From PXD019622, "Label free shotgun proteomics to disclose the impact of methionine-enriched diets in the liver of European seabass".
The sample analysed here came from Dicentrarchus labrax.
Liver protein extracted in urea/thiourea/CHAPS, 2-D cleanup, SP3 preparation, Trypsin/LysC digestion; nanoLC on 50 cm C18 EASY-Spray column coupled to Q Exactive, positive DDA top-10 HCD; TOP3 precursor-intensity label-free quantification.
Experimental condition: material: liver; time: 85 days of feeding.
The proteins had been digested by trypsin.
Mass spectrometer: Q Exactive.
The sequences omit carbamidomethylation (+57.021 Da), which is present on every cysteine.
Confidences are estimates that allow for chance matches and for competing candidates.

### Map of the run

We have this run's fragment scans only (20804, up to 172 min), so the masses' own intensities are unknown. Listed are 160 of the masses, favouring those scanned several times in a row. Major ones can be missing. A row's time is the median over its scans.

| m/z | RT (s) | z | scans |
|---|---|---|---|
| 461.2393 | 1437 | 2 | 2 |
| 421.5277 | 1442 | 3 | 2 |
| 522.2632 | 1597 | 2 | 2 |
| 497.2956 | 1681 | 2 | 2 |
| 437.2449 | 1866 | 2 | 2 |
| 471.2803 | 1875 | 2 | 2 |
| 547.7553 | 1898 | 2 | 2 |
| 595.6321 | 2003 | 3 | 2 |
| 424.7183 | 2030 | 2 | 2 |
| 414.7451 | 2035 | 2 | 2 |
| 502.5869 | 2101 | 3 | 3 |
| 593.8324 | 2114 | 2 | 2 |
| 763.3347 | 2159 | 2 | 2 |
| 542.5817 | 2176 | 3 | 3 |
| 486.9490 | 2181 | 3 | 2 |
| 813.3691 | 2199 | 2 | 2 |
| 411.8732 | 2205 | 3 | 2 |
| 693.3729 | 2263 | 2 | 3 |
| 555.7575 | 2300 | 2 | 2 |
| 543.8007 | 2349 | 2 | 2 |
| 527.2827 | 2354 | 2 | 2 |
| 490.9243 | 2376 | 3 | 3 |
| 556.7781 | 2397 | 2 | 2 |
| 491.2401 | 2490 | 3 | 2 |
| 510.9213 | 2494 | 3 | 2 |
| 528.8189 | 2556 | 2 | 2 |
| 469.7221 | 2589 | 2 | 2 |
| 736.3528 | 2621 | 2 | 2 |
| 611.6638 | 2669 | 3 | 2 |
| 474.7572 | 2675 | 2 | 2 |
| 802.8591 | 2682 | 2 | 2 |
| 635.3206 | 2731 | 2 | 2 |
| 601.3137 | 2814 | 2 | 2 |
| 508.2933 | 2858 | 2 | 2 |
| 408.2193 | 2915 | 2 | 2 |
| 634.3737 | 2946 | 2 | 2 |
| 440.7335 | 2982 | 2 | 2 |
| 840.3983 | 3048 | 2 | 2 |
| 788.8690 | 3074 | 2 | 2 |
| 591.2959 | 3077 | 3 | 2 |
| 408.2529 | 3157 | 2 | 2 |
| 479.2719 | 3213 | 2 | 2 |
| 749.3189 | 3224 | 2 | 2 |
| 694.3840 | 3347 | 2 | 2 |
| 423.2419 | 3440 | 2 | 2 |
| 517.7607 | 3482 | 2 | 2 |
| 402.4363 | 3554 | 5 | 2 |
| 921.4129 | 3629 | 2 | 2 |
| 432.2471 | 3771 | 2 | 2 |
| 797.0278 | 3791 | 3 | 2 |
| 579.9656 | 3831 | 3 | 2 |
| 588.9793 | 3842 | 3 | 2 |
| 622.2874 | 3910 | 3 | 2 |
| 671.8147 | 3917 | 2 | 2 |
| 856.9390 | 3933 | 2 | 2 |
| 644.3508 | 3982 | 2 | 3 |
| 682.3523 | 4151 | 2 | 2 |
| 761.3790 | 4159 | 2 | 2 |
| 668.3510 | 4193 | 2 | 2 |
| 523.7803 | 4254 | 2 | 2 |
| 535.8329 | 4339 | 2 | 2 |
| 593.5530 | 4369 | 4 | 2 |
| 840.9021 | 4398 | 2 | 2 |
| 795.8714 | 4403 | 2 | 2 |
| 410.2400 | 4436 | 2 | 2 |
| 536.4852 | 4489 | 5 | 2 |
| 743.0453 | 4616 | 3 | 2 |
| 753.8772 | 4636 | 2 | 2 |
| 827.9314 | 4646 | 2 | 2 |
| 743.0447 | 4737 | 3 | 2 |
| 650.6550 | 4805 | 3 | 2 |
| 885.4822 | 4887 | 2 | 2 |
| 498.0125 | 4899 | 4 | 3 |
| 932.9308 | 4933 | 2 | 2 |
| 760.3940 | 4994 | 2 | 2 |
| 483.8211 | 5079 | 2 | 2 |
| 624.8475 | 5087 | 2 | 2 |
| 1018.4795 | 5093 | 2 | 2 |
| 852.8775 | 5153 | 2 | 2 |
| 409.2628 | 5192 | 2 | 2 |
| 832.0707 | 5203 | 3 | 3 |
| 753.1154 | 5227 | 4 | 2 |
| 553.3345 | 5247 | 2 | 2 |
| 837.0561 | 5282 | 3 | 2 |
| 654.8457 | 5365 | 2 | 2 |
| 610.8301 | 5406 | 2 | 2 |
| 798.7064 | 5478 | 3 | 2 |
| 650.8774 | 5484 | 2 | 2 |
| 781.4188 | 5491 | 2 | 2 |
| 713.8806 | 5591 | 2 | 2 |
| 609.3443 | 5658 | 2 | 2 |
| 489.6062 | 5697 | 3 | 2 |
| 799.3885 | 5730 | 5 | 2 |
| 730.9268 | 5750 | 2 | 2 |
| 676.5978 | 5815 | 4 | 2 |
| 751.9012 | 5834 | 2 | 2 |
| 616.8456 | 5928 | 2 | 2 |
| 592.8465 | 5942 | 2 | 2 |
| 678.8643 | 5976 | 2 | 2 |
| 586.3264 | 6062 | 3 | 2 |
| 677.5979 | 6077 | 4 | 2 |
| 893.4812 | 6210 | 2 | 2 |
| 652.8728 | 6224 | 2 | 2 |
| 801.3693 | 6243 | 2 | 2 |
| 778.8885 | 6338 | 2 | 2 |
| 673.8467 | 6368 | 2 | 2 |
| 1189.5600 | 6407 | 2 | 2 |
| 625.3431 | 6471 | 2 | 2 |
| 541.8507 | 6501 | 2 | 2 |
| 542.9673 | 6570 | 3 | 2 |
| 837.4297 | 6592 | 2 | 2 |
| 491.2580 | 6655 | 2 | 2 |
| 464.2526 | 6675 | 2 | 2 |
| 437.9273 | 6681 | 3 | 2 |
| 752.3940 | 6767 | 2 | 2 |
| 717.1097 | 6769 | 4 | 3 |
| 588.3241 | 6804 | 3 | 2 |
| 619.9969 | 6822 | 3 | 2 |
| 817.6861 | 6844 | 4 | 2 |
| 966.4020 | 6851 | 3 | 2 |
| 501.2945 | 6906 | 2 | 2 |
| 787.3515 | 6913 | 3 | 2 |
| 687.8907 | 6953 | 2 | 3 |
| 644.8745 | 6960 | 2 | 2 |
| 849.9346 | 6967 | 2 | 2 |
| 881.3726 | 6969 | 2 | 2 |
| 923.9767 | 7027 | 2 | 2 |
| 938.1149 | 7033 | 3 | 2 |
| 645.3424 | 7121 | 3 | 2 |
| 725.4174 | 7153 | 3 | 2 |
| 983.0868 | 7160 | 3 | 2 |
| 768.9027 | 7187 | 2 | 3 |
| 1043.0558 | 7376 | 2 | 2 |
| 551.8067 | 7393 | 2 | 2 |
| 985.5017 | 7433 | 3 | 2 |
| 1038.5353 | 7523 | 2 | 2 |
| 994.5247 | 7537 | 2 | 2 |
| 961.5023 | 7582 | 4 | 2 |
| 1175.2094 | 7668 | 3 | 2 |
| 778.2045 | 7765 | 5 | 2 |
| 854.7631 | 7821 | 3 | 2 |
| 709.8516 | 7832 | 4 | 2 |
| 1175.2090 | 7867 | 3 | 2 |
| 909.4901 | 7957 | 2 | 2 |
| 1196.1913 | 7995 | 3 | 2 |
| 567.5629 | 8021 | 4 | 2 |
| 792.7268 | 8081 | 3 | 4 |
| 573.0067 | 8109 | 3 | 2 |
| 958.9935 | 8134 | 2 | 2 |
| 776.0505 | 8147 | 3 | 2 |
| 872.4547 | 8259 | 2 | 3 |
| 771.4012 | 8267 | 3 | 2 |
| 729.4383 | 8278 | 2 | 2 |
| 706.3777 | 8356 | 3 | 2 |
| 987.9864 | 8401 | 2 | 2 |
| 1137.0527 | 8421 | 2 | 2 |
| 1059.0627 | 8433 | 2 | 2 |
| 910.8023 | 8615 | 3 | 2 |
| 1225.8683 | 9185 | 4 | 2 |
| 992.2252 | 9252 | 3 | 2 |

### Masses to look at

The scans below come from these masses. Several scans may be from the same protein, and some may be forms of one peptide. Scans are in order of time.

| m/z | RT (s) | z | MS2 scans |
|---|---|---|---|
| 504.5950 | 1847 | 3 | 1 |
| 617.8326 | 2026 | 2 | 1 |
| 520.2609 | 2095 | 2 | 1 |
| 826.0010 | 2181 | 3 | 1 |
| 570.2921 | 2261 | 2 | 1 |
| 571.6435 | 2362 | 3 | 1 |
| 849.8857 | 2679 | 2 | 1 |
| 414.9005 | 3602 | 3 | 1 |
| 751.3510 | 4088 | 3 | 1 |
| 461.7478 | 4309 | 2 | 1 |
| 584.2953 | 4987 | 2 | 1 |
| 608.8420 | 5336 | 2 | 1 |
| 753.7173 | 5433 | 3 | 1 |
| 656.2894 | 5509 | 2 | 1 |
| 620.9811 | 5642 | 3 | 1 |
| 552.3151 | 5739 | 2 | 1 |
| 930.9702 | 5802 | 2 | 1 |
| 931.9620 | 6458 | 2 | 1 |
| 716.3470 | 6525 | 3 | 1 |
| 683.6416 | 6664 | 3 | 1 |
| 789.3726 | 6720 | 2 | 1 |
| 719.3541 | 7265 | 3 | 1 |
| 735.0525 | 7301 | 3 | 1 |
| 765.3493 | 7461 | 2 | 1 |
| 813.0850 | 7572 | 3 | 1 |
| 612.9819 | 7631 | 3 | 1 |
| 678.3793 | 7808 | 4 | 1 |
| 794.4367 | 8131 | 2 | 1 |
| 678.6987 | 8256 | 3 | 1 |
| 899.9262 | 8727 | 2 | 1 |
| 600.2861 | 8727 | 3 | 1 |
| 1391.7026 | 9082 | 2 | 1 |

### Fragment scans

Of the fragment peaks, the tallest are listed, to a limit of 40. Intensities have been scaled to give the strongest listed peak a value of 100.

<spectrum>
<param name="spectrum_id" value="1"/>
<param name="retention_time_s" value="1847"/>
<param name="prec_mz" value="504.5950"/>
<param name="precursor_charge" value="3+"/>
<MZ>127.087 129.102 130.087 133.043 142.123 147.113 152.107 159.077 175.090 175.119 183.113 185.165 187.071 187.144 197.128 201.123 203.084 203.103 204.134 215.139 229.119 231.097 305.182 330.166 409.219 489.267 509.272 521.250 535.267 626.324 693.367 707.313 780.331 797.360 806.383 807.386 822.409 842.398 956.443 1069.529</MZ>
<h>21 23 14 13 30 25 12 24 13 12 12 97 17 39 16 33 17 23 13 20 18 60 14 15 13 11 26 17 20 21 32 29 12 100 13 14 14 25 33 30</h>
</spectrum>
Annotated peaks:
147.113: y1
489.267: y4
626.324: y5
842.398: y7
956.443: y8
1069.529: y9
535.267: y9 2+
215.139: b2
129.102: y1-H2O
130.087: y1-NH3
197.128: b2-H2O
187.144: a2
330.166: internal TEV
ID: LTEVINTDHENVK (high, 99%)
Source protein: Glycerol-3-phosphate dehydrogenase [NAD(+)] (A0A8C4IU65)

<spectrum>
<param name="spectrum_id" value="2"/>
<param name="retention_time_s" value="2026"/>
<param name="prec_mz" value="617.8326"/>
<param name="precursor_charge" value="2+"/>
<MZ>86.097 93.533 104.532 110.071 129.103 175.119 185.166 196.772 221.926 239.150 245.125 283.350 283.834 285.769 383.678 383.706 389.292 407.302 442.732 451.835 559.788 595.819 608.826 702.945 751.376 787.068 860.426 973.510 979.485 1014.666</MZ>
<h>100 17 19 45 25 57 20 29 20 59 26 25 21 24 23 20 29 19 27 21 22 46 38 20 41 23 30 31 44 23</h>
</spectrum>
Annotated peaks:
175.119: y1
751.376: y7
979.485: y9
860.426: b8
973.510: b9
245.125: y2-NH3
559.788: y10-NH3 2+
239.150: b2-NH3
608.826: p-H2O 2+
86.097: imm L/I
ID: VRVEMSTGLSR (high, 99%)
Source protein: Splicing factor, arginine/serine-rich 7 (srsf7a, A0A8C4HK35)

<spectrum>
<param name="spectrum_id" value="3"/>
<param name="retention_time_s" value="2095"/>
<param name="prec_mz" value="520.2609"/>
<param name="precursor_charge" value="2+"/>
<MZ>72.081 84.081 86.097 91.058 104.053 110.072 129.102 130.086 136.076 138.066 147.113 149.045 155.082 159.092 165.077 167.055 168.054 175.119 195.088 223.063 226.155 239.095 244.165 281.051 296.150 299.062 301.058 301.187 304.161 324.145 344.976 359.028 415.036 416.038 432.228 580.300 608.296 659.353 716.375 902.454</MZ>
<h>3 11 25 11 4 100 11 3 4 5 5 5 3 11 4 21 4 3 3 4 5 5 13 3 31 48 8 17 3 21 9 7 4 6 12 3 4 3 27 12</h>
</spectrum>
Annotated peaks:
147.113: y1
244.165: y2
301.187: y3
432.228: y4
659.353: y7
716.375: y8
902.454: y9
324.145: b2
608.296: b6
129.102: y1-H2O
130.086: y1-NH3
226.155: y2-H2O
296.150: a2
580.300: a6
155.082: internal GP
84.081: imm K-NH3
86.097: imm L/I
104.053: imm M
110.072: imm H
159.092: imm W
ID: HWGGGIMGPK (high, 99%)
Source protein: 60S ribosomal protein L7a (A0A8C4D8M6)

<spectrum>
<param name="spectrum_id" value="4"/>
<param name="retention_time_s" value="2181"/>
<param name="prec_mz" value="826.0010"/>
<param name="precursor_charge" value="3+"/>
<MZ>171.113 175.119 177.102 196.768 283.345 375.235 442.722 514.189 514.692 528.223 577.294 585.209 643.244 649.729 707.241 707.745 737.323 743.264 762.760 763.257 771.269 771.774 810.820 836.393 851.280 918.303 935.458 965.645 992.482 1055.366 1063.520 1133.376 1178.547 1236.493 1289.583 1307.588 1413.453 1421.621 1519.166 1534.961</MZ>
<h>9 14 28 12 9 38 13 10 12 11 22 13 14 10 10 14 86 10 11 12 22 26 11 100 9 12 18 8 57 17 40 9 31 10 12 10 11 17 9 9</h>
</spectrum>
Annotated peaks:
175.119: y1
375.235: y3
577.294: y5
737.323: y6
836.393: y7
935.458: y8
992.482: y9
1063.520: y10
1178.547: y11
1307.588: y12
1421.621: y13
528.223: b5
643.244: b6
918.303: b8
1055.366: b9
585.209: b10 2+
649.729: b11 2+
707.241: b12 2+
771.269: b14 2+
1289.583: y12-H2O
762.760: b14-NH3 2+
177.102: a2
707.745: b12 2+ isotope
763.257: b14-NH3 2+ isotope
771.774: b14 2+ isotope
ID: GFGEHDCDHNEDAGVVCSDTVR (high, 99%)
Source protein: Soluble scavenger receptor cysteine-rich domain-containing protein SSC5D (LOC127367859, A0A8C4EB76)

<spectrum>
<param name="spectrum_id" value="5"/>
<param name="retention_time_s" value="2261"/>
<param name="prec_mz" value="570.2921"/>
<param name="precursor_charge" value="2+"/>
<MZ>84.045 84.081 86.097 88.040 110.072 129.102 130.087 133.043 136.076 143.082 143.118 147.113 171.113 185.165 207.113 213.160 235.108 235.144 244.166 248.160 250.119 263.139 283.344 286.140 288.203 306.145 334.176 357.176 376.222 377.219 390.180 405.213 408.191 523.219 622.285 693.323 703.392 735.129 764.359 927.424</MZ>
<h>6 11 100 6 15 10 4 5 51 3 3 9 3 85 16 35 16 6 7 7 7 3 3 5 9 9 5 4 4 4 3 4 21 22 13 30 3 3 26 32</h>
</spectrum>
Annotated peaks:
147.113: y1
248.160: y2
408.191: y3
523.219: y4
622.285: y5
693.323: y6
764.359: y7
927.424: y8
213.160: b2
376.222: b3
129.102: y1-H2O
130.087: y1-NH3
390.180: y3-H2O
185.165: a2
143.082: internal AA
143.118: internal AV-CO
171.113: internal AV
207.113: internal YA-CO
235.108: internal YA
235.144: internal VY-CO
263.139: internal VY
286.140: internal AVD
306.145: internal YAA
334.176: internal VYA
357.176: internal AAVD
405.213: internal VYAA
84.081: imm K-NH3
86.097: imm L/I
88.040: imm D
133.043: imm C(cam)
136.076: imm Y
ID: IVYAAVDCTK (high, 99%)
Source protein: Protein disulfide-isomerase A5 (pdia5, A0A8C4E663)

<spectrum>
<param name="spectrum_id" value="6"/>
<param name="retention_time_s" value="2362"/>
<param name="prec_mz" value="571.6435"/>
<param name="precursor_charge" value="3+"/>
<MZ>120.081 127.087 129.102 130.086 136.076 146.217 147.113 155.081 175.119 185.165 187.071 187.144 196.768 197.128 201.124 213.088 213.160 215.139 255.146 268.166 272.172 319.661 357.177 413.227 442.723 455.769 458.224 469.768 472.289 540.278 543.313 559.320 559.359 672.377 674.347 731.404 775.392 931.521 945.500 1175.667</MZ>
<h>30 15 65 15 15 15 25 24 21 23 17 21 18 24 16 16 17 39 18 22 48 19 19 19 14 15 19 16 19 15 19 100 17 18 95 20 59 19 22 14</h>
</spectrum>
Annotated peaks: no ion series assigned
ID: no confident match

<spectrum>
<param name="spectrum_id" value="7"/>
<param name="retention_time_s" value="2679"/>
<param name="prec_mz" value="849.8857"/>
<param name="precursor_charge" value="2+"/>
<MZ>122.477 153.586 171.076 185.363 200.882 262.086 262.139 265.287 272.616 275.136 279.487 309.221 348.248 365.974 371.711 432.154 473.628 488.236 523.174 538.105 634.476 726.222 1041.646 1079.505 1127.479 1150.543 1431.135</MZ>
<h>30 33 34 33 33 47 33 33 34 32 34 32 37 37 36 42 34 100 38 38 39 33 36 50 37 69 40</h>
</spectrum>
Annotated peaks:
262.139: y2
488.236: y4
1079.505: y9
1150.543: y10
262.086: b2
432.154: b4-H2O
ID: TCTSVAFTQTNPEDK (fairly high, 90%)
Source protein: 60S ribosomal protein L7a (A0A8C4D8M6)

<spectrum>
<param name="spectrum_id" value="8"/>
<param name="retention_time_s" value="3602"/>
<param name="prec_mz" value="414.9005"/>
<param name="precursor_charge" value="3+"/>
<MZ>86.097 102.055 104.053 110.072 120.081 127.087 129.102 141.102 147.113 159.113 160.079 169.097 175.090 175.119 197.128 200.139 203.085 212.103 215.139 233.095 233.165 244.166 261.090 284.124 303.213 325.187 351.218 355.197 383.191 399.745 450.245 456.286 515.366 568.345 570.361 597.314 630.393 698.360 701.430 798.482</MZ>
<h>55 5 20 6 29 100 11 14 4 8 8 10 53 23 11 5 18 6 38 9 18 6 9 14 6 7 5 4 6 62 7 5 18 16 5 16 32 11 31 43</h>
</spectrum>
Annotated peaks: no ion series assigned
ID: unidentified

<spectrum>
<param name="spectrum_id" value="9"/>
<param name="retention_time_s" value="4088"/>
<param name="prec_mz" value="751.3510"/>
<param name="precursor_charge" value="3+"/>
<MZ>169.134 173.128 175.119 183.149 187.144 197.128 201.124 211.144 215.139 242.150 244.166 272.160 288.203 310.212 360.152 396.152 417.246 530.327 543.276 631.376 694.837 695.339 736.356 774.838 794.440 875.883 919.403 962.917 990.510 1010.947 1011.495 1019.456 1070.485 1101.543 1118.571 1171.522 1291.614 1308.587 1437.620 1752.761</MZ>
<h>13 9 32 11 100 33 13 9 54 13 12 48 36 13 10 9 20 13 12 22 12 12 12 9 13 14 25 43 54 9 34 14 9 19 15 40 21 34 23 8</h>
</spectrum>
Annotated peaks:
175.119: y1
288.203: y2
417.246: y3
530.327: y4
631.376: y5
794.440: y6
1011.495: y8
1171.522: y9
1308.587: y10
1437.620: y11
875.883: y14 2+
919.403: y15 2+
962.917: y16 2+
1019.456: y17 2+
215.139: b2
774.838: y12-NH3 2+
1010.947: y17-NH3 2+
197.128: b2-H2O
310.212: b3-H2O
187.144: a2
173.128: internal IS-CO
201.124: internal IS
360.152: internal SSGQ
ID: LTISSGQQEHCGCYTIELR (high, 99%)
Source protein: Myosin light chain kinase, smooth muscle (A0A8P4KKQ7)

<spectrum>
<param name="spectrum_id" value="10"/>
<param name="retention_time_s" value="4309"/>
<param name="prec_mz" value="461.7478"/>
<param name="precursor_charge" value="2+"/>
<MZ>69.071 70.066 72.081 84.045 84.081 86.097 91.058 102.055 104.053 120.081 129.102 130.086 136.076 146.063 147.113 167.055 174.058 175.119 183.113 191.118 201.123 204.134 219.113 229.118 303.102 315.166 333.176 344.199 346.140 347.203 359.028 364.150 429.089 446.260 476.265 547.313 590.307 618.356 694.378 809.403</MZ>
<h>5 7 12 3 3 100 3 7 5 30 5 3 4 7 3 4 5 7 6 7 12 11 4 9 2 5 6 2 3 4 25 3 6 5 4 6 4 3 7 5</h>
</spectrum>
Annotated peaks:
147.113: y1
204.134: y2
333.176: y3
446.260: y4
547.313: y5
694.378: y6
809.403: y7
229.118: b2
129.102: y1-H2O
130.086: y1-NH3
315.166: y3-H2O
201.123: a2
346.140: internal DFT-H2O
364.150: internal DFT
84.045: imm E-H2O
84.081: imm K-NH3
86.097: imm L/I
102.055: imm E
120.081: imm F
ID: IDFTLEGK (high, 99%)
Source protein: Biotinidase (A0A8C4ELY3)

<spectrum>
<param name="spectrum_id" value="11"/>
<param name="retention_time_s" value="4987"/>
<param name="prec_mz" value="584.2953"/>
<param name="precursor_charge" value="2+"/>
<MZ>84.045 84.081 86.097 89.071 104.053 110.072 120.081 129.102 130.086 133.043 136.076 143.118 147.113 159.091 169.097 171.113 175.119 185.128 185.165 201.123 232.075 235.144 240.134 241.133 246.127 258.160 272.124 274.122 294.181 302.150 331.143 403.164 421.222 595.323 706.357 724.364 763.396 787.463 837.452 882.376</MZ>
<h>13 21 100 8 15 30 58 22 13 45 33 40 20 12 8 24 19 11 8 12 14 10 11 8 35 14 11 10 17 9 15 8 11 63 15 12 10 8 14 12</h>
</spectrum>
Annotated peaks: no ion series assigned
ID: no reliable match

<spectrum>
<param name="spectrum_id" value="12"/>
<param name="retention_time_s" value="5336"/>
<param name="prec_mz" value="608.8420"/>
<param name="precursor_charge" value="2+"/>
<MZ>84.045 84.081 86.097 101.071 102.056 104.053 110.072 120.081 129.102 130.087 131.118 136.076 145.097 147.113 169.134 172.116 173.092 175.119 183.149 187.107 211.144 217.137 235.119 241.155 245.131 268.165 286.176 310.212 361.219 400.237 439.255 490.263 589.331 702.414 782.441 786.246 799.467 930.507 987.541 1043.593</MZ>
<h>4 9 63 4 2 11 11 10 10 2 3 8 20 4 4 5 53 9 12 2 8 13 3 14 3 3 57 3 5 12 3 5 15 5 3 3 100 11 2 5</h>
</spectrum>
Annotated peaks: no ion series assigned
ID: unidentified

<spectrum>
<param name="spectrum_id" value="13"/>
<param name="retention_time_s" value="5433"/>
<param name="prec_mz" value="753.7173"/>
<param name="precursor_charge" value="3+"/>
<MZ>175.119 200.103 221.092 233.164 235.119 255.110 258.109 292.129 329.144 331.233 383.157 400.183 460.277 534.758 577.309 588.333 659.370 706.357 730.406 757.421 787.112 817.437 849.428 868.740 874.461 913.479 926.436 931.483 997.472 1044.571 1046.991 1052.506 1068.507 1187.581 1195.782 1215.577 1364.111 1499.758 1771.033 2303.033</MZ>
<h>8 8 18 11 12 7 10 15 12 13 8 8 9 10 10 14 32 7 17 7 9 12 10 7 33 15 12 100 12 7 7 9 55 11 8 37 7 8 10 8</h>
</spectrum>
Annotated peaks:
331.233: y3
460.277: y4
588.333: y5
659.370: y6
730.406: y7
817.437: y8
874.461: y9
931.483: y10
1044.571: y11
221.092: b2
292.129: b3
926.436: b9
997.472: b10
1068.507: b11
534.758: b11 2+
1215.577: b12
913.479: y10-H2O
1187.581: a12
200.103: internal AQ
235.119: internal PH
258.109: internal QE
329.144: internal AQE
400.183: internal AAQE
577.309: internal PHTVAA
ID: YGAAEPHTVAAFLGGSAAQEAIK (high, 99%)
Source protein: NEDD8-activating enzyme E1 regulatory subunit (nae1, A0A8C4ICK4)

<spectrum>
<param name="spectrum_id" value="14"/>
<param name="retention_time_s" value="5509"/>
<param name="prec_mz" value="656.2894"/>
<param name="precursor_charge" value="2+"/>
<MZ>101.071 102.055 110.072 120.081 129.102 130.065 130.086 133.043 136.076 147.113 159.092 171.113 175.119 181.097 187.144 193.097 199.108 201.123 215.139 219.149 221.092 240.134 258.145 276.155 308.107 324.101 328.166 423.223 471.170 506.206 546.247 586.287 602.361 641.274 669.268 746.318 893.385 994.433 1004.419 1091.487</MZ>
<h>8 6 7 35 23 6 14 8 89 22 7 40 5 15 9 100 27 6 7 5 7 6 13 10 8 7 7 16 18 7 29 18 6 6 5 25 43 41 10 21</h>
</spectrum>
Annotated peaks:
147.113: y1
276.155: y2
423.223: y3
586.287: y4
746.318: y5
893.385: y6
994.433: y7
1091.487: y8
546.247: y8 2+
221.092: b2
129.102: y1-H2O
130.086: y1-NH3
258.145: y2-H2O
193.097: a2
171.113: internal PT-CO
181.097: internal PT-H2O
199.108: internal PT
308.107: internal FC
324.101: internal CY
471.170: internal FCY
506.206: internal PTFC
669.268: internal PTFCY
102.055: imm E
120.081: imm F
133.043: imm C(cam)
136.076: imm Y
ID: GYPTFCYFEK (high, 99%)
Source protein: Protein disulfide-isomerase A5 (pdia5, A0A8C4E663)

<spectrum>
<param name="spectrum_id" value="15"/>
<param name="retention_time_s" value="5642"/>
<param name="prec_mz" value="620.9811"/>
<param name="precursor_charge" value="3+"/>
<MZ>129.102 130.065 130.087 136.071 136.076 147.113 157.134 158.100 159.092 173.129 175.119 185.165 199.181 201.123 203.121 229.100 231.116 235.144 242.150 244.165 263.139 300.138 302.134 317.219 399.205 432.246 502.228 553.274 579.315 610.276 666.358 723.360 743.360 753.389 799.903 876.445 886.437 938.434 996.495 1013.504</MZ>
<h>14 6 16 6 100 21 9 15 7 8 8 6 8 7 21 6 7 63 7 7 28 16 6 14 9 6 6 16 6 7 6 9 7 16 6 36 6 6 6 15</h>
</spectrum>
Annotated peaks:
147.113: y1
317.219: y3
432.246: y4
579.315: y5
876.445: y8
1013.504: y9
743.360: y14 2+
799.903: y15 2+
263.139: b2
129.102: y1-H2O
130.087: y1-NH3
235.144: a2
242.150: internal LAG
136.076: imm Y
ID: YVLAGMNVHPAEFDGLK (high, 99%)
Source protein: Protein disulfide-isomerase A5 (pdia5, A0A8C4E663)

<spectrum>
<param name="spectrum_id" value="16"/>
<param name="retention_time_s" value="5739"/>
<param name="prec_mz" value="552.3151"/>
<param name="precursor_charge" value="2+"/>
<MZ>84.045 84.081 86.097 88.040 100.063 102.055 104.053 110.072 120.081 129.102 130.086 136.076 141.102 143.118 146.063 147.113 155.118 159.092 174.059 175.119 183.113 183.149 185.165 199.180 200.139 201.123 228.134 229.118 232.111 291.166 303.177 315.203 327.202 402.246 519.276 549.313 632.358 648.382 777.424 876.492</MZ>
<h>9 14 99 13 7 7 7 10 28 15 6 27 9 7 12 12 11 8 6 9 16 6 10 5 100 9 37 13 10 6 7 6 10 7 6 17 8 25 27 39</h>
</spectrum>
Annotated peaks:
175.119: y1
303.177: y3
402.246: y4
549.313: y5
648.382: y6
777.424: y7
876.492: y8
228.134: b2
327.202: b3
200.139: a2
201.123: internal VE-CO
229.118: internal VE
84.045: imm E-H2O
86.097: imm L/I
102.055: imm E
120.081: imm F
ID: NIVEVFVAGR (high, 99%)
Source protein: Guanine deaminase (gda, A0A8P4KJT6)

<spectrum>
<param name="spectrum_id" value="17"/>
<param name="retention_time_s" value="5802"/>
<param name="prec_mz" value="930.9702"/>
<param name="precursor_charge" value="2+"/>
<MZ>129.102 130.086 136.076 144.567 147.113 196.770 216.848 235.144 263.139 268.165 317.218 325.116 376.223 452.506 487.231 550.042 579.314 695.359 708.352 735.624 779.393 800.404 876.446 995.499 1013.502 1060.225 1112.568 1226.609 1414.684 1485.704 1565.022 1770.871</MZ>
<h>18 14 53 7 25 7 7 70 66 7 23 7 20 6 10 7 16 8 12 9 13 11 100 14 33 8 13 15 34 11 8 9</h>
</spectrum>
The same neutral mass as scan 15, at another charge, but 3 min later. Recurring here: scan 15's b2, y1, y3, y5, y8 and y9.
Annotated peaks:
147.113: y1
317.218: y3
579.314: y5
708.352: y6
779.393: y7
876.446: y8
1013.502: y9
1112.568: y10
1226.609: y11
1414.684: y13
1485.704: y14
263.139: b2
376.223: b3
129.102: y1-H2O
130.086: y1-NH3
995.499: y9-H2O
235.144: a2
136.076: imm Y
ID: YVLAGMNVHPAEFDGLK (high, 99%)
Source protein: Protein disulfide-isomerase A5 (pdia5, A0A8C4E663)

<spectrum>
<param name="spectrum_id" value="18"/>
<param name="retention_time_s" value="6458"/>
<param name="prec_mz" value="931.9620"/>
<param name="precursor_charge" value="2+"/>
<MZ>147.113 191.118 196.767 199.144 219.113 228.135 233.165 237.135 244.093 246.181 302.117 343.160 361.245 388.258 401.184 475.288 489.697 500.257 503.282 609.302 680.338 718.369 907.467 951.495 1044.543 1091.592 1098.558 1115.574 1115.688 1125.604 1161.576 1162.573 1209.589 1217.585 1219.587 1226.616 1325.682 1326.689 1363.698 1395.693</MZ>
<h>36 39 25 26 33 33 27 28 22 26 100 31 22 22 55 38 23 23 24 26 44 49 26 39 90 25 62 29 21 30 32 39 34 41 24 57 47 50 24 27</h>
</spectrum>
Annotated peaks:
147.113: y1
361.245: y3
475.288: y5
951.495: y9
1098.558: y10
1226.616: y11
1325.682: y12
219.113: b2
1209.589: y11-NH3
191.118: a2
1326.689: y12 isotope
ID: FASTMVQFNNTFGGTIK (high, 99%)
Source protein: Soluble scavenger receptor cysteine-rich domain-containing protein SSC5D (LOC127367859, A0A8C4EB76)

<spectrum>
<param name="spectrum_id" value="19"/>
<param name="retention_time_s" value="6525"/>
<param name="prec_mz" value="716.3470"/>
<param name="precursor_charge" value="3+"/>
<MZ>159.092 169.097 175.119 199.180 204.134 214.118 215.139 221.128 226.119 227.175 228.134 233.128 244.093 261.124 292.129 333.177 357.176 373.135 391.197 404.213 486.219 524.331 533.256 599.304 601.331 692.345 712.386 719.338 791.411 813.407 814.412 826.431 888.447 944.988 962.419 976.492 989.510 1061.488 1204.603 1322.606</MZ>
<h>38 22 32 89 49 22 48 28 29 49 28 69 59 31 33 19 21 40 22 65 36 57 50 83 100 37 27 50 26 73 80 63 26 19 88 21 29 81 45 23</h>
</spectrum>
Annotated peaks:
204.134: y2
333.177: y3
404.213: y4
533.256: y5
719.338: y6
962.419: y8
1061.488: y9
227.175: b2
599.304: b5
712.386: b6
826.431: b7
199.180: a2
228.134: internal IN
233.128: internal PY-CO
244.093: internal DQ
261.124: internal PY
357.176: internal IDQ
373.135: internal DQE
486.219: internal IDQE
159.092: imm W
ID: IIDQEINPYVDQWEAEGK (high, 99%)
Source protein: Zgc:85777 (zgc:85777, A0A8P4FYT5)

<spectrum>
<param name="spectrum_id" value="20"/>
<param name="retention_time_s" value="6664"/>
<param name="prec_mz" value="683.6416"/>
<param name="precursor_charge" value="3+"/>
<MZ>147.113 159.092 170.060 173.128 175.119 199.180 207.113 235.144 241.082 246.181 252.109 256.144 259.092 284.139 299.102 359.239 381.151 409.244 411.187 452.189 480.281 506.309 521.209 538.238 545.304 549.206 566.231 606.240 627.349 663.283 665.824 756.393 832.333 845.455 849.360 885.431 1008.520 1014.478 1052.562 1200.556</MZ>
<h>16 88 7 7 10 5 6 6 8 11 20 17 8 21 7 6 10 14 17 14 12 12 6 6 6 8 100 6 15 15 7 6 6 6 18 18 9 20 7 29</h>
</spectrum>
Annotated peaks:
147.113: y1
246.181: y2
409.244: y3
480.281: y4
627.349: y5
756.393: y6
885.431: y7
1014.478: y8
1200.556: y9
252.109: b2
381.151: b3
452.189: b4
566.231: b5
663.283: b6
849.360: b7
549.206: b5-NH3
832.333: b7-NH3
538.238: a5
241.082: internal EE-H2O
256.144: internal PW-CO
259.092: internal EE
284.139: internal PW
159.092: imm W
ID: HNEANPWWEEEFAYVK (high, 99%)
Source protein: C2 domain-containing protein (LOC127376367, A0A8P4G7M7)

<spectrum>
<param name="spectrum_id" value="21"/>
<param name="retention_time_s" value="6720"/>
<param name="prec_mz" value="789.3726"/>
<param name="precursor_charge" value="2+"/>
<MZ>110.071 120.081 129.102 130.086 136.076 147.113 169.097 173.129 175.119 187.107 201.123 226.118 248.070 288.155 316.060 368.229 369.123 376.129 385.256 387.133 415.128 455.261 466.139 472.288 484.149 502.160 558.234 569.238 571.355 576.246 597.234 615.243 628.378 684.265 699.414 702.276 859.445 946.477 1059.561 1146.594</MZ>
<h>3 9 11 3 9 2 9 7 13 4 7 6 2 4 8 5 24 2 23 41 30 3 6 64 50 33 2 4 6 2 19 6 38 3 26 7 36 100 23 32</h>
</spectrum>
Annotated peaks:
175.119: y1
385.256: y3
472.288: y4
571.355: y5
628.378: y6
699.414: y7
859.445: y8
946.477: y9
1059.561: y10
1146.594: y11
368.229: y3-NH3
455.261: y4-NH3
248.070: a2
169.097: internal VS-H2O
173.129: internal SL-CO
187.107: internal VS
201.123: internal SL
288.155: internal SLS
376.129: internal SCAG
ID: CDGVSLSCAGVSPLR (high, 99%)
Source protein: Soluble scavenger receptor cysteine-rich domain-containing protein SSC5D (LOC127367859, A0A8C4EB76)

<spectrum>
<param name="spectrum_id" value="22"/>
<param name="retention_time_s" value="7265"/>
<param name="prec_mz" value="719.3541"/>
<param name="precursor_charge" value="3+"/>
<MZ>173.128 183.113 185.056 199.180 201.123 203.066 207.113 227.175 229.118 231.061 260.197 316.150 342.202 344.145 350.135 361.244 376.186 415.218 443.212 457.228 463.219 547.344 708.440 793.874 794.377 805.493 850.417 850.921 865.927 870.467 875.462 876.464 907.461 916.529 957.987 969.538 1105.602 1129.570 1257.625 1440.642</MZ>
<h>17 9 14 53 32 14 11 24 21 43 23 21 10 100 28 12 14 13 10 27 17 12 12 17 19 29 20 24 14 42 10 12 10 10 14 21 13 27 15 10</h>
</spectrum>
Annotated peaks:
260.197: y2
547.344: y5
870.467: y8
969.538: y9
1129.570: y10
1257.625: y11
793.874: y14 2+
850.417: y15 2+
231.061: b2
344.145: b3
457.228: b4
203.066: a2
316.150: a3
173.128: internal SI-CO
183.113: internal SI-H2O
199.180: internal IL-CO
201.123: internal SI
227.175: internal IL
229.118: internal DI
342.202: internal DIL
443.212: internal LDDV
794.377: y14 2+ isotope
850.921: y15 2+ isotope
ID: N[Deamidated]DILLDDVQCVGHESSILK (fairly high, 95%)
Source protein: Soluble scavenger receptor cysteine-rich domain-containing protein SSC5D (LOC127367859, A0A8C4EB76)

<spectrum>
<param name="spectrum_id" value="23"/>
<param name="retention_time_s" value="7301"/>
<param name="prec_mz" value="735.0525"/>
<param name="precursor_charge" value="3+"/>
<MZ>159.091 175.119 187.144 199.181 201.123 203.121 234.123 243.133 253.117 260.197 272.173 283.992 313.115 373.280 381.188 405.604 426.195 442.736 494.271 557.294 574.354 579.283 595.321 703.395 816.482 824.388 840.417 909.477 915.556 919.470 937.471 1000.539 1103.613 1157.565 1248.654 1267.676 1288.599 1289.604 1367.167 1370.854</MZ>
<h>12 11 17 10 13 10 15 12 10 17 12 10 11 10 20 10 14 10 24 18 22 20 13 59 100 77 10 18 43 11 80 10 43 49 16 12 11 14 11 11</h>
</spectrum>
Annotated peaks:
260.197: y2
373.280: y3
187.144: y3 2+
574.354: y5
703.395: y6
816.482: y7
915.556: y8
1103.613: y10
381.188: b4
494.271: b5
595.321: b6
824.388: b9
937.471: b10
1157.565: b12
579.283: b12 2+
1288.599: b13
1248.654: y11-H2O
919.470: b10-H2O
909.477: a10
201.123: internal SL
243.133: internal LE
1289.604: b13 isotope
ID: VGSHITGGDIYGMVLENSLIK (high, 99%)
Source protein: H(+)-transporting two-sector ATPase (ATP6V1A, E6ZIT2)

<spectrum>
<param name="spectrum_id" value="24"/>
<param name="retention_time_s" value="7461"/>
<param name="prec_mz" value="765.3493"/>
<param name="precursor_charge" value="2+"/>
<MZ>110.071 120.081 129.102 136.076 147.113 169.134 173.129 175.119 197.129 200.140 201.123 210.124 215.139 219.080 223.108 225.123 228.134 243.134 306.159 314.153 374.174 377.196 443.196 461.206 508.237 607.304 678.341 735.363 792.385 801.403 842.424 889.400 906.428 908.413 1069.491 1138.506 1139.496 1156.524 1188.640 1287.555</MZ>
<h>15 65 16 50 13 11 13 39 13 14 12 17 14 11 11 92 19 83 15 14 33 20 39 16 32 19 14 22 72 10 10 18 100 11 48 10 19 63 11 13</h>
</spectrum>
Annotated peaks:
175.119: y1
306.159: y2
377.196: y3
508.237: y4
607.304: y5
678.341: y6
735.363: y7
792.385: y8
906.428: y9
1069.491: y10
1156.524: y11
1287.555: y12
243.134: b2
374.174: b3
461.206: b4
889.400: y9-NH3
1138.506: y11-H2O
1139.496: y11-NH3
225.123: b2-H2O
443.196: b4-H2O
215.139: a2
219.080: internal MS
228.134: internal GAV
136.076: imm Y
ID: [Acetyl]-SIMSYNGGAVMAMR (high, 99%)
Source protein: Proteasome subunit beta (psmb3, A0A8C4F1V1)

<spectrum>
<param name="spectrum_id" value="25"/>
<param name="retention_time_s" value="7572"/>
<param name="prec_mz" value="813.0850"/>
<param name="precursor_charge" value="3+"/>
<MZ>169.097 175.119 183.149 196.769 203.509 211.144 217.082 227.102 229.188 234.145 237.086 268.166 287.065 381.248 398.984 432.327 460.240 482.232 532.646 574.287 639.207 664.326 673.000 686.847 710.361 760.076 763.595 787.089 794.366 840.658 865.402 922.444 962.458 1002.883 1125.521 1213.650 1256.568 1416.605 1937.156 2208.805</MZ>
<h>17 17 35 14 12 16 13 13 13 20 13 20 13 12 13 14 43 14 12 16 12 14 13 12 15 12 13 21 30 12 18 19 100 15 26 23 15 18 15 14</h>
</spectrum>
Annotated peaks:
234.145: y2
460.240: y4
574.287: y5
794.366: y7
865.402: y8
962.458: y9
1125.521: y10
268.166: b3
381.248: b4
710.361: b7
1213.650: b11
169.097: internal PA
183.149: internal PL-CO
211.144: internal PL
217.082: internal ES
227.102: internal PE
ID: LGPLAEEFKDLVYPAGYNPESK (high, 98%)
Source protein: DNA helicase (XRCC6, E6ZGL6)

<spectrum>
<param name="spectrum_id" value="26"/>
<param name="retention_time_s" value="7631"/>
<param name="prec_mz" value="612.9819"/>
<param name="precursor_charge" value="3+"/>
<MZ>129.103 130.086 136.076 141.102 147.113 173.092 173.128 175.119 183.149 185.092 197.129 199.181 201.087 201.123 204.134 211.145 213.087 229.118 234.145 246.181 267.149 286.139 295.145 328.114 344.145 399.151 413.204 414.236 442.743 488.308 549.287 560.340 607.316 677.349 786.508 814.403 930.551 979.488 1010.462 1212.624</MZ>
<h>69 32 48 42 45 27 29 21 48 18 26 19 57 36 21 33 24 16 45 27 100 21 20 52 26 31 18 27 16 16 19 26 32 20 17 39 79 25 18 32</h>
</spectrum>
Annotated peaks:
147.113: y1
234.145: y2
549.287: y5
677.349: y6
814.403: y7
1212.624: y11
399.151: b4
129.103: y1-H2O
130.086: y1-NH3
141.102: a2
286.139: internal IGD
328.114: internal PDD
344.145: internal DDL
ID: APDDLIGDILHQSDLSK (fairly high, 90%)
Source protein: '1,25-dihydroxyvitamin D(3) 24-hydroxylase, mitochondrial' (CYP24A1, E6ZF18)

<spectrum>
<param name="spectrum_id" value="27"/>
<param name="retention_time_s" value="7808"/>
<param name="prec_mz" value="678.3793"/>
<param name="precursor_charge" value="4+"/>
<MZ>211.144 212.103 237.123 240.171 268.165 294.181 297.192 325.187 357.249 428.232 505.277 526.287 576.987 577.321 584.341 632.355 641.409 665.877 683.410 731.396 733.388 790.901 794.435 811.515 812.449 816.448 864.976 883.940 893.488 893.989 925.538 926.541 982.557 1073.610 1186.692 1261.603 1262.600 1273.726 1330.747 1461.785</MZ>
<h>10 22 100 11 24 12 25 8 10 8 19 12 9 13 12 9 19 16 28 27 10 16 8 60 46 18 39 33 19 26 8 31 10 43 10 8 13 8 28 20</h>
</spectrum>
Annotated peaks:
357.249: y3
641.409: y5
811.515: y7
926.541: y8
1073.610: y9
1186.692: y10
1273.726: y11
1330.747: y12
665.877: y12 2+
1461.785: y13
731.396: y13 2+
816.448: y15 2+
864.976: y16 2+
576.987: y16 3+
893.488: y17 2+
584.341: b6
683.410: b7
812.449: b8
925.538: b9
982.557: b10
794.435: b8-H2O
211.144: internal PL
212.103: internal GPG
268.165: internal LGP
325.187: internal LGPG
526.287: internal PLSVE
577.321: y16 3+ isotope
893.989: y17 2+ isotope
ID: TGKPLSVELGPGIMGSIFDGIQRPLK (high, 99%)
Source protein: H(+)-transporting two-sector ATPase (ATP6V1A, E6ZIT2)

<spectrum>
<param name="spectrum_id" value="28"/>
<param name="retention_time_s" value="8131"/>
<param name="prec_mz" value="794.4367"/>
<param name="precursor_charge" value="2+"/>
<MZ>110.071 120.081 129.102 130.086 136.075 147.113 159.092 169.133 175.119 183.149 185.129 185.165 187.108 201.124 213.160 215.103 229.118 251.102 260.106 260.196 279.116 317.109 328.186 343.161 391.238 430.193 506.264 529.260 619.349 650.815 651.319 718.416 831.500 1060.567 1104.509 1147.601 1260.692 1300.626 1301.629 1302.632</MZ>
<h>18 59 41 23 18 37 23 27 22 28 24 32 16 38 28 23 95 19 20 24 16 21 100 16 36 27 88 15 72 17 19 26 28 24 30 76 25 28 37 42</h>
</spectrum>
Annotated peaks: no ion series assigned
ID: no peptide assigned

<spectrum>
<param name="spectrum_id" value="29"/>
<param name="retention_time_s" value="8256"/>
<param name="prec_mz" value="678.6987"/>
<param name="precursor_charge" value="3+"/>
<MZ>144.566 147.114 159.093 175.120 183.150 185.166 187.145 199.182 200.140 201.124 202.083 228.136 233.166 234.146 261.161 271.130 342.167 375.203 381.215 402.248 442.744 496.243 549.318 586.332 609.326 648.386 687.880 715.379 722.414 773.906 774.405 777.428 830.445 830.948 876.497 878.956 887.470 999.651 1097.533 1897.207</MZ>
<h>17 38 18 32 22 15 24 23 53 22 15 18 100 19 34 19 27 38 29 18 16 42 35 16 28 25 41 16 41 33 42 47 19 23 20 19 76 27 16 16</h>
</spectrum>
Against scan 16, this peptide measures about 930.46 Da heavier. Shared peaks include that scan's y1, y4, y5, y6, y7 and y8.
Annotated peaks:
175.120: y1
402.248: y4
549.318: y5
648.386: y6
777.428: y7
876.497: y8
687.880: y12 2+
773.906: y14 2+
830.445: y15 2+
887.470: y16 2+
261.161: b2
375.203: b3
878.956: y16-NH3 2+
233.166: a2
200.140: internal LN-CO
228.136: internal LN
774.405: y14 2+ isotope
830.948: y15 2+ isotope
ID: FLNLGDDRNIVEVFVAGR (high, 99%)
Source protein: Guanine deaminase (gda, A0A8P4KJT6)

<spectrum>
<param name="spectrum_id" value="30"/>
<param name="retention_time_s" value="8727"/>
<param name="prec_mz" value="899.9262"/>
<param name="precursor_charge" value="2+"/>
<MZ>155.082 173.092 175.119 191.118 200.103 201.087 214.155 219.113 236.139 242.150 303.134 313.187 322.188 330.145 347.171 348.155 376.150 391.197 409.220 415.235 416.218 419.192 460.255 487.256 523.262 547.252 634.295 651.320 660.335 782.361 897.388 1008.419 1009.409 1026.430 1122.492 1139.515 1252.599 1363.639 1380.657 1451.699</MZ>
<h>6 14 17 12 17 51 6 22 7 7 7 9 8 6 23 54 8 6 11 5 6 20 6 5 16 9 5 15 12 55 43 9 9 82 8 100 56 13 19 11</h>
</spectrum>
Annotated peaks:
175.119: y1
322.188: y2
409.220: y3
523.262: y4
651.320: y5
782.361: y6
897.388: y7
1026.430: y8
1139.515: y9
1252.599: y10
1380.657: y11
1451.699: y12
201.087: b2
348.155: b3
419.192: b4
547.252: b5
660.335: b6
634.295: y5-NH3
1008.419: y8-H2O
1009.409: y8-NH3
1122.492: y9-NH3
1363.639: y11-NH3
330.145: b3-H2O
173.092: a2
391.197: a4
191.118: internal FA-CO
200.103: internal AQ
214.155: internal QL-CO
219.113: internal FA
242.150: internal QL
313.187: internal AQL
347.171: internal FAQ
460.255: internal FAQL
ID: AEFAQLLEDMQNSFR (high, 99%)
Source protein: a variant or close relative of H(+)-transporting two-sector ATPase (ATP6V1A, E6ZIT2)

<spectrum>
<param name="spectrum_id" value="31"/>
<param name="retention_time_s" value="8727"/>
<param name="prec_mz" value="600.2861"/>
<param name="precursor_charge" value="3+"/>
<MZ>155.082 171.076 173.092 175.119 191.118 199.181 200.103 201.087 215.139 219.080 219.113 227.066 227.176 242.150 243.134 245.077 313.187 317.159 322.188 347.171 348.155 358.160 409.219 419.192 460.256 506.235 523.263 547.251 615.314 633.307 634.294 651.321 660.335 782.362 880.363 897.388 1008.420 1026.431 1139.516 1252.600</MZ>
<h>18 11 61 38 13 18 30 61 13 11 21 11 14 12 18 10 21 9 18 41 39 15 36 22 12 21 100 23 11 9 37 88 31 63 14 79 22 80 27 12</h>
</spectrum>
The same neutral mass as scan 30, in a different charge state and at about the same time. Recurring here: scan 30's y3, y4, y5, y6, y7, y8, y9 and y10.
Annotated peaks:
175.119: y1
322.188: y2
409.219: y3
523.263: y4
651.321: y5
782.362: y6
897.388: y7
1026.431: y8
1139.516: y9
1252.600: y10
201.087: b2
348.155: b3
419.192: b4
547.251: b5
660.335: b6
506.235: y4-NH3
633.307: y5-H2O
634.294: y5-NH3
317.159: y5-H2O 2+
880.363: y7-NH3
1008.420: y8-H2O
173.092: a2
191.118: internal FA-CO
199.181: internal LL-CO
200.103: internal AQ
215.139: internal LE-CO
219.113: internal FA
227.066: internal ED-H2O
227.176: internal LL
242.150: internal QL
243.134: internal LE
245.077: internal ED
313.187: internal AQL
347.171: internal FAQ
358.160: internal LED
460.256: internal FAQL
ID: AEFAQLLEDMQNSFR (high, 99%)
Source protein: a variant or close relative of H(+)-transporting two-sector ATPase (ATP6V1A, E6ZIT2)

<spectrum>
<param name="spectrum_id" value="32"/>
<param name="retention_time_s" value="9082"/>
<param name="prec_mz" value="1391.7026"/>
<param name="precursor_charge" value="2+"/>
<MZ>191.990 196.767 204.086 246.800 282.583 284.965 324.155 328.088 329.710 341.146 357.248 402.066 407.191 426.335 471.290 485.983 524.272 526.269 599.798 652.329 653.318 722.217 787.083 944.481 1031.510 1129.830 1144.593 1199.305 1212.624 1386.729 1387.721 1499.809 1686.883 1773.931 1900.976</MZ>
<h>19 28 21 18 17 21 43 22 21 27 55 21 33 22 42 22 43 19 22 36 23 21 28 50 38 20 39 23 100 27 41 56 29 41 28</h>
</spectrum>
Annotated peaks:
357.248: y3
471.290: y4
944.481: y8
1031.510: y9
1144.593: y10
1386.729: y12
1499.809: y13
1900.976: y16
1212.624: y21 2+
341.146: b3-H2O
324.155: internal PPE
524.272: internal PPETV
652.329: internal PPETVQ
1387.721: y12 isotope
ID: ETQPPETVQSWIELLSGETWNPLK (fairly high, 90%)
Source protein: a variant or close relative of Golgi phosphoprotein 3 (GOLPH3, A0A8P4K988)

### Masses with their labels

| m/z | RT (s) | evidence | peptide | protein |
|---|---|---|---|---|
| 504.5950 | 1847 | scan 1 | LTEVINTDHENVK | Glycerol-3-phosphate dehydrogenase [NAD(+)] (A0A8C4IU65) |
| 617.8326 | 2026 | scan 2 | VRVEMSTGLSR | srsf7a |
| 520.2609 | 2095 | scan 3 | HWGGGIMGPK | 60S ribosomal protein L7a (A0A8C4D8M6) |
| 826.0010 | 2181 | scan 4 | GFGEHDCDHNEDAGVVCSDTVR | Soluble scavenger receptor cysteine-rich domain-containing protein SSC5D (A0A8C4EB76) |
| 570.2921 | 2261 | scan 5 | IVYAAVDCTK | pdia5 |
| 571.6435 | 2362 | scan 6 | unassigned | - |
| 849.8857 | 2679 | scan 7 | TCTSVAFTQTNPEDK | 60S ribosomal protein L7a (A0A8C4D8M6) |
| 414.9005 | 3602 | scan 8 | unassigned | - |
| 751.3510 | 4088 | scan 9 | LTISSGQQEHCGCYTIELR | Myosin light chain kinase, smooth muscle (A0A8P4KKQ7) |
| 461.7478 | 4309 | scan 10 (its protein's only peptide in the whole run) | IDFTLEGK | Biotinidase (A0A8C4ELY3) (rests on one peptide) |
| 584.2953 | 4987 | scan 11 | unassigned | - |
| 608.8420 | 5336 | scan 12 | unassigned | - |
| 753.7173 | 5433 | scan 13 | YGAAEPHTVAAFLGGSAAQEAIK | nae1 |
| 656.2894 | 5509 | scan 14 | GYPTFCYFEK | pdia5 |
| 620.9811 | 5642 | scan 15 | YVLAGMNVHPAEFDGLK | pdia5 |
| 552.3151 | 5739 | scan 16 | NIVEVFVAGR | gda |
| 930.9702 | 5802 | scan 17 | YVLAGMNVHPAEFDGLK | pdia5 |
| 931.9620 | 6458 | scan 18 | FASTMVQFNNTFGGTIK | Soluble scavenger receptor cysteine-rich domain-containing protein SSC5D (A0A8C4EB76) |
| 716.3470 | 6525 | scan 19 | IIDQEINPYVDQWEAEGK | Zgc:85777 (A0A8P4FYT5) |
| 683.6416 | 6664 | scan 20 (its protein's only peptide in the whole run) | HNEANPWWEEEFAYVK | C2 domain-containing protein (A0A8P4G7M7) (rests on one peptide) |
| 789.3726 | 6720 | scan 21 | CDGVSLSCAGVSPLR | Soluble scavenger receptor cysteine-rich domain-containing protein SSC5D (A0A8C4EB76) |
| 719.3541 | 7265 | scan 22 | N[Deamidated]DILLDDVQCVGHESSILK | Soluble scavenger receptor cysteine-rich domain-containing protein SSC5D (A0A8C4EB76) |
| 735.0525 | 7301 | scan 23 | VGSHITGGDIYGMVLENSLIK | ATP6V1A |
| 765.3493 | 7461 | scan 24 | [Acetyl]-SIMSYNGGAVMAMR | psmb3 |
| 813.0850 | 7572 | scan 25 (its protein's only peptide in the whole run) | LGPLAEEFKDLVYPAGYNPESK | XRCC6 (rests on one peptide) |
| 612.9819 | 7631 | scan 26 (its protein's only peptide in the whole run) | APDDLIGDILHQSDLSK | CYP24A1 (rests on one peptide) |
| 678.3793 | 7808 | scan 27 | TGKPLSVELGPGIMGSIFDGIQRPLK | ATP6V1A |
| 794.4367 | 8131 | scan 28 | unassigned | - |
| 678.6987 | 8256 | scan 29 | FLNLGDDRNIVEVFVAGR | gda |
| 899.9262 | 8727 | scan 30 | AEFAQLLEDMQNSFR | a variant or close relative of ATP6V1A |
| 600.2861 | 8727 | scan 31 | AEFAQLLEDMQNSFR | a variant or close relative of ATP6V1A |
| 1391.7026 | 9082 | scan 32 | ETQPPETVQSWIELLSGETWNPLK | a variant or close relative of GOLPH3 |

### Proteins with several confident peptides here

- Scans 3 and 7: 2 peptides of 60S ribosomal protein L7a (A0A8C4D8M6). These scans cover residues 189-203 and 227-236 of its 257 residues.
- Scans 4, 18, 21 and 22: 4 peptides of Soluble scavenger receptor cysteine-rich domain-containing protein SSC5D (LOC127367859, A0A8C4EB76). These scans cover residues 94-112, 320-341, 424-438 and 1189-1205 of its 1270 residues.
- Scans 5, 14, 15 and 17: 3 peptides of Protein disulfide-isomerase A5 (pdia5, A0A8C4E663). These scans cover residues 211-227, 234-243 and 458-467 of its 528 residues.
- Scans 16 and 29: 2 peptides of Guanine deaminase (gda, A0A8P4KJT6). These scans cover residues 426-443 of its 461 residues.
- Scans 23, 27, 30 and 31: 3 peptides of H(+)-transporting two-sector ATPase (ATP6V1A, E6ZIT2) or of its close relatives.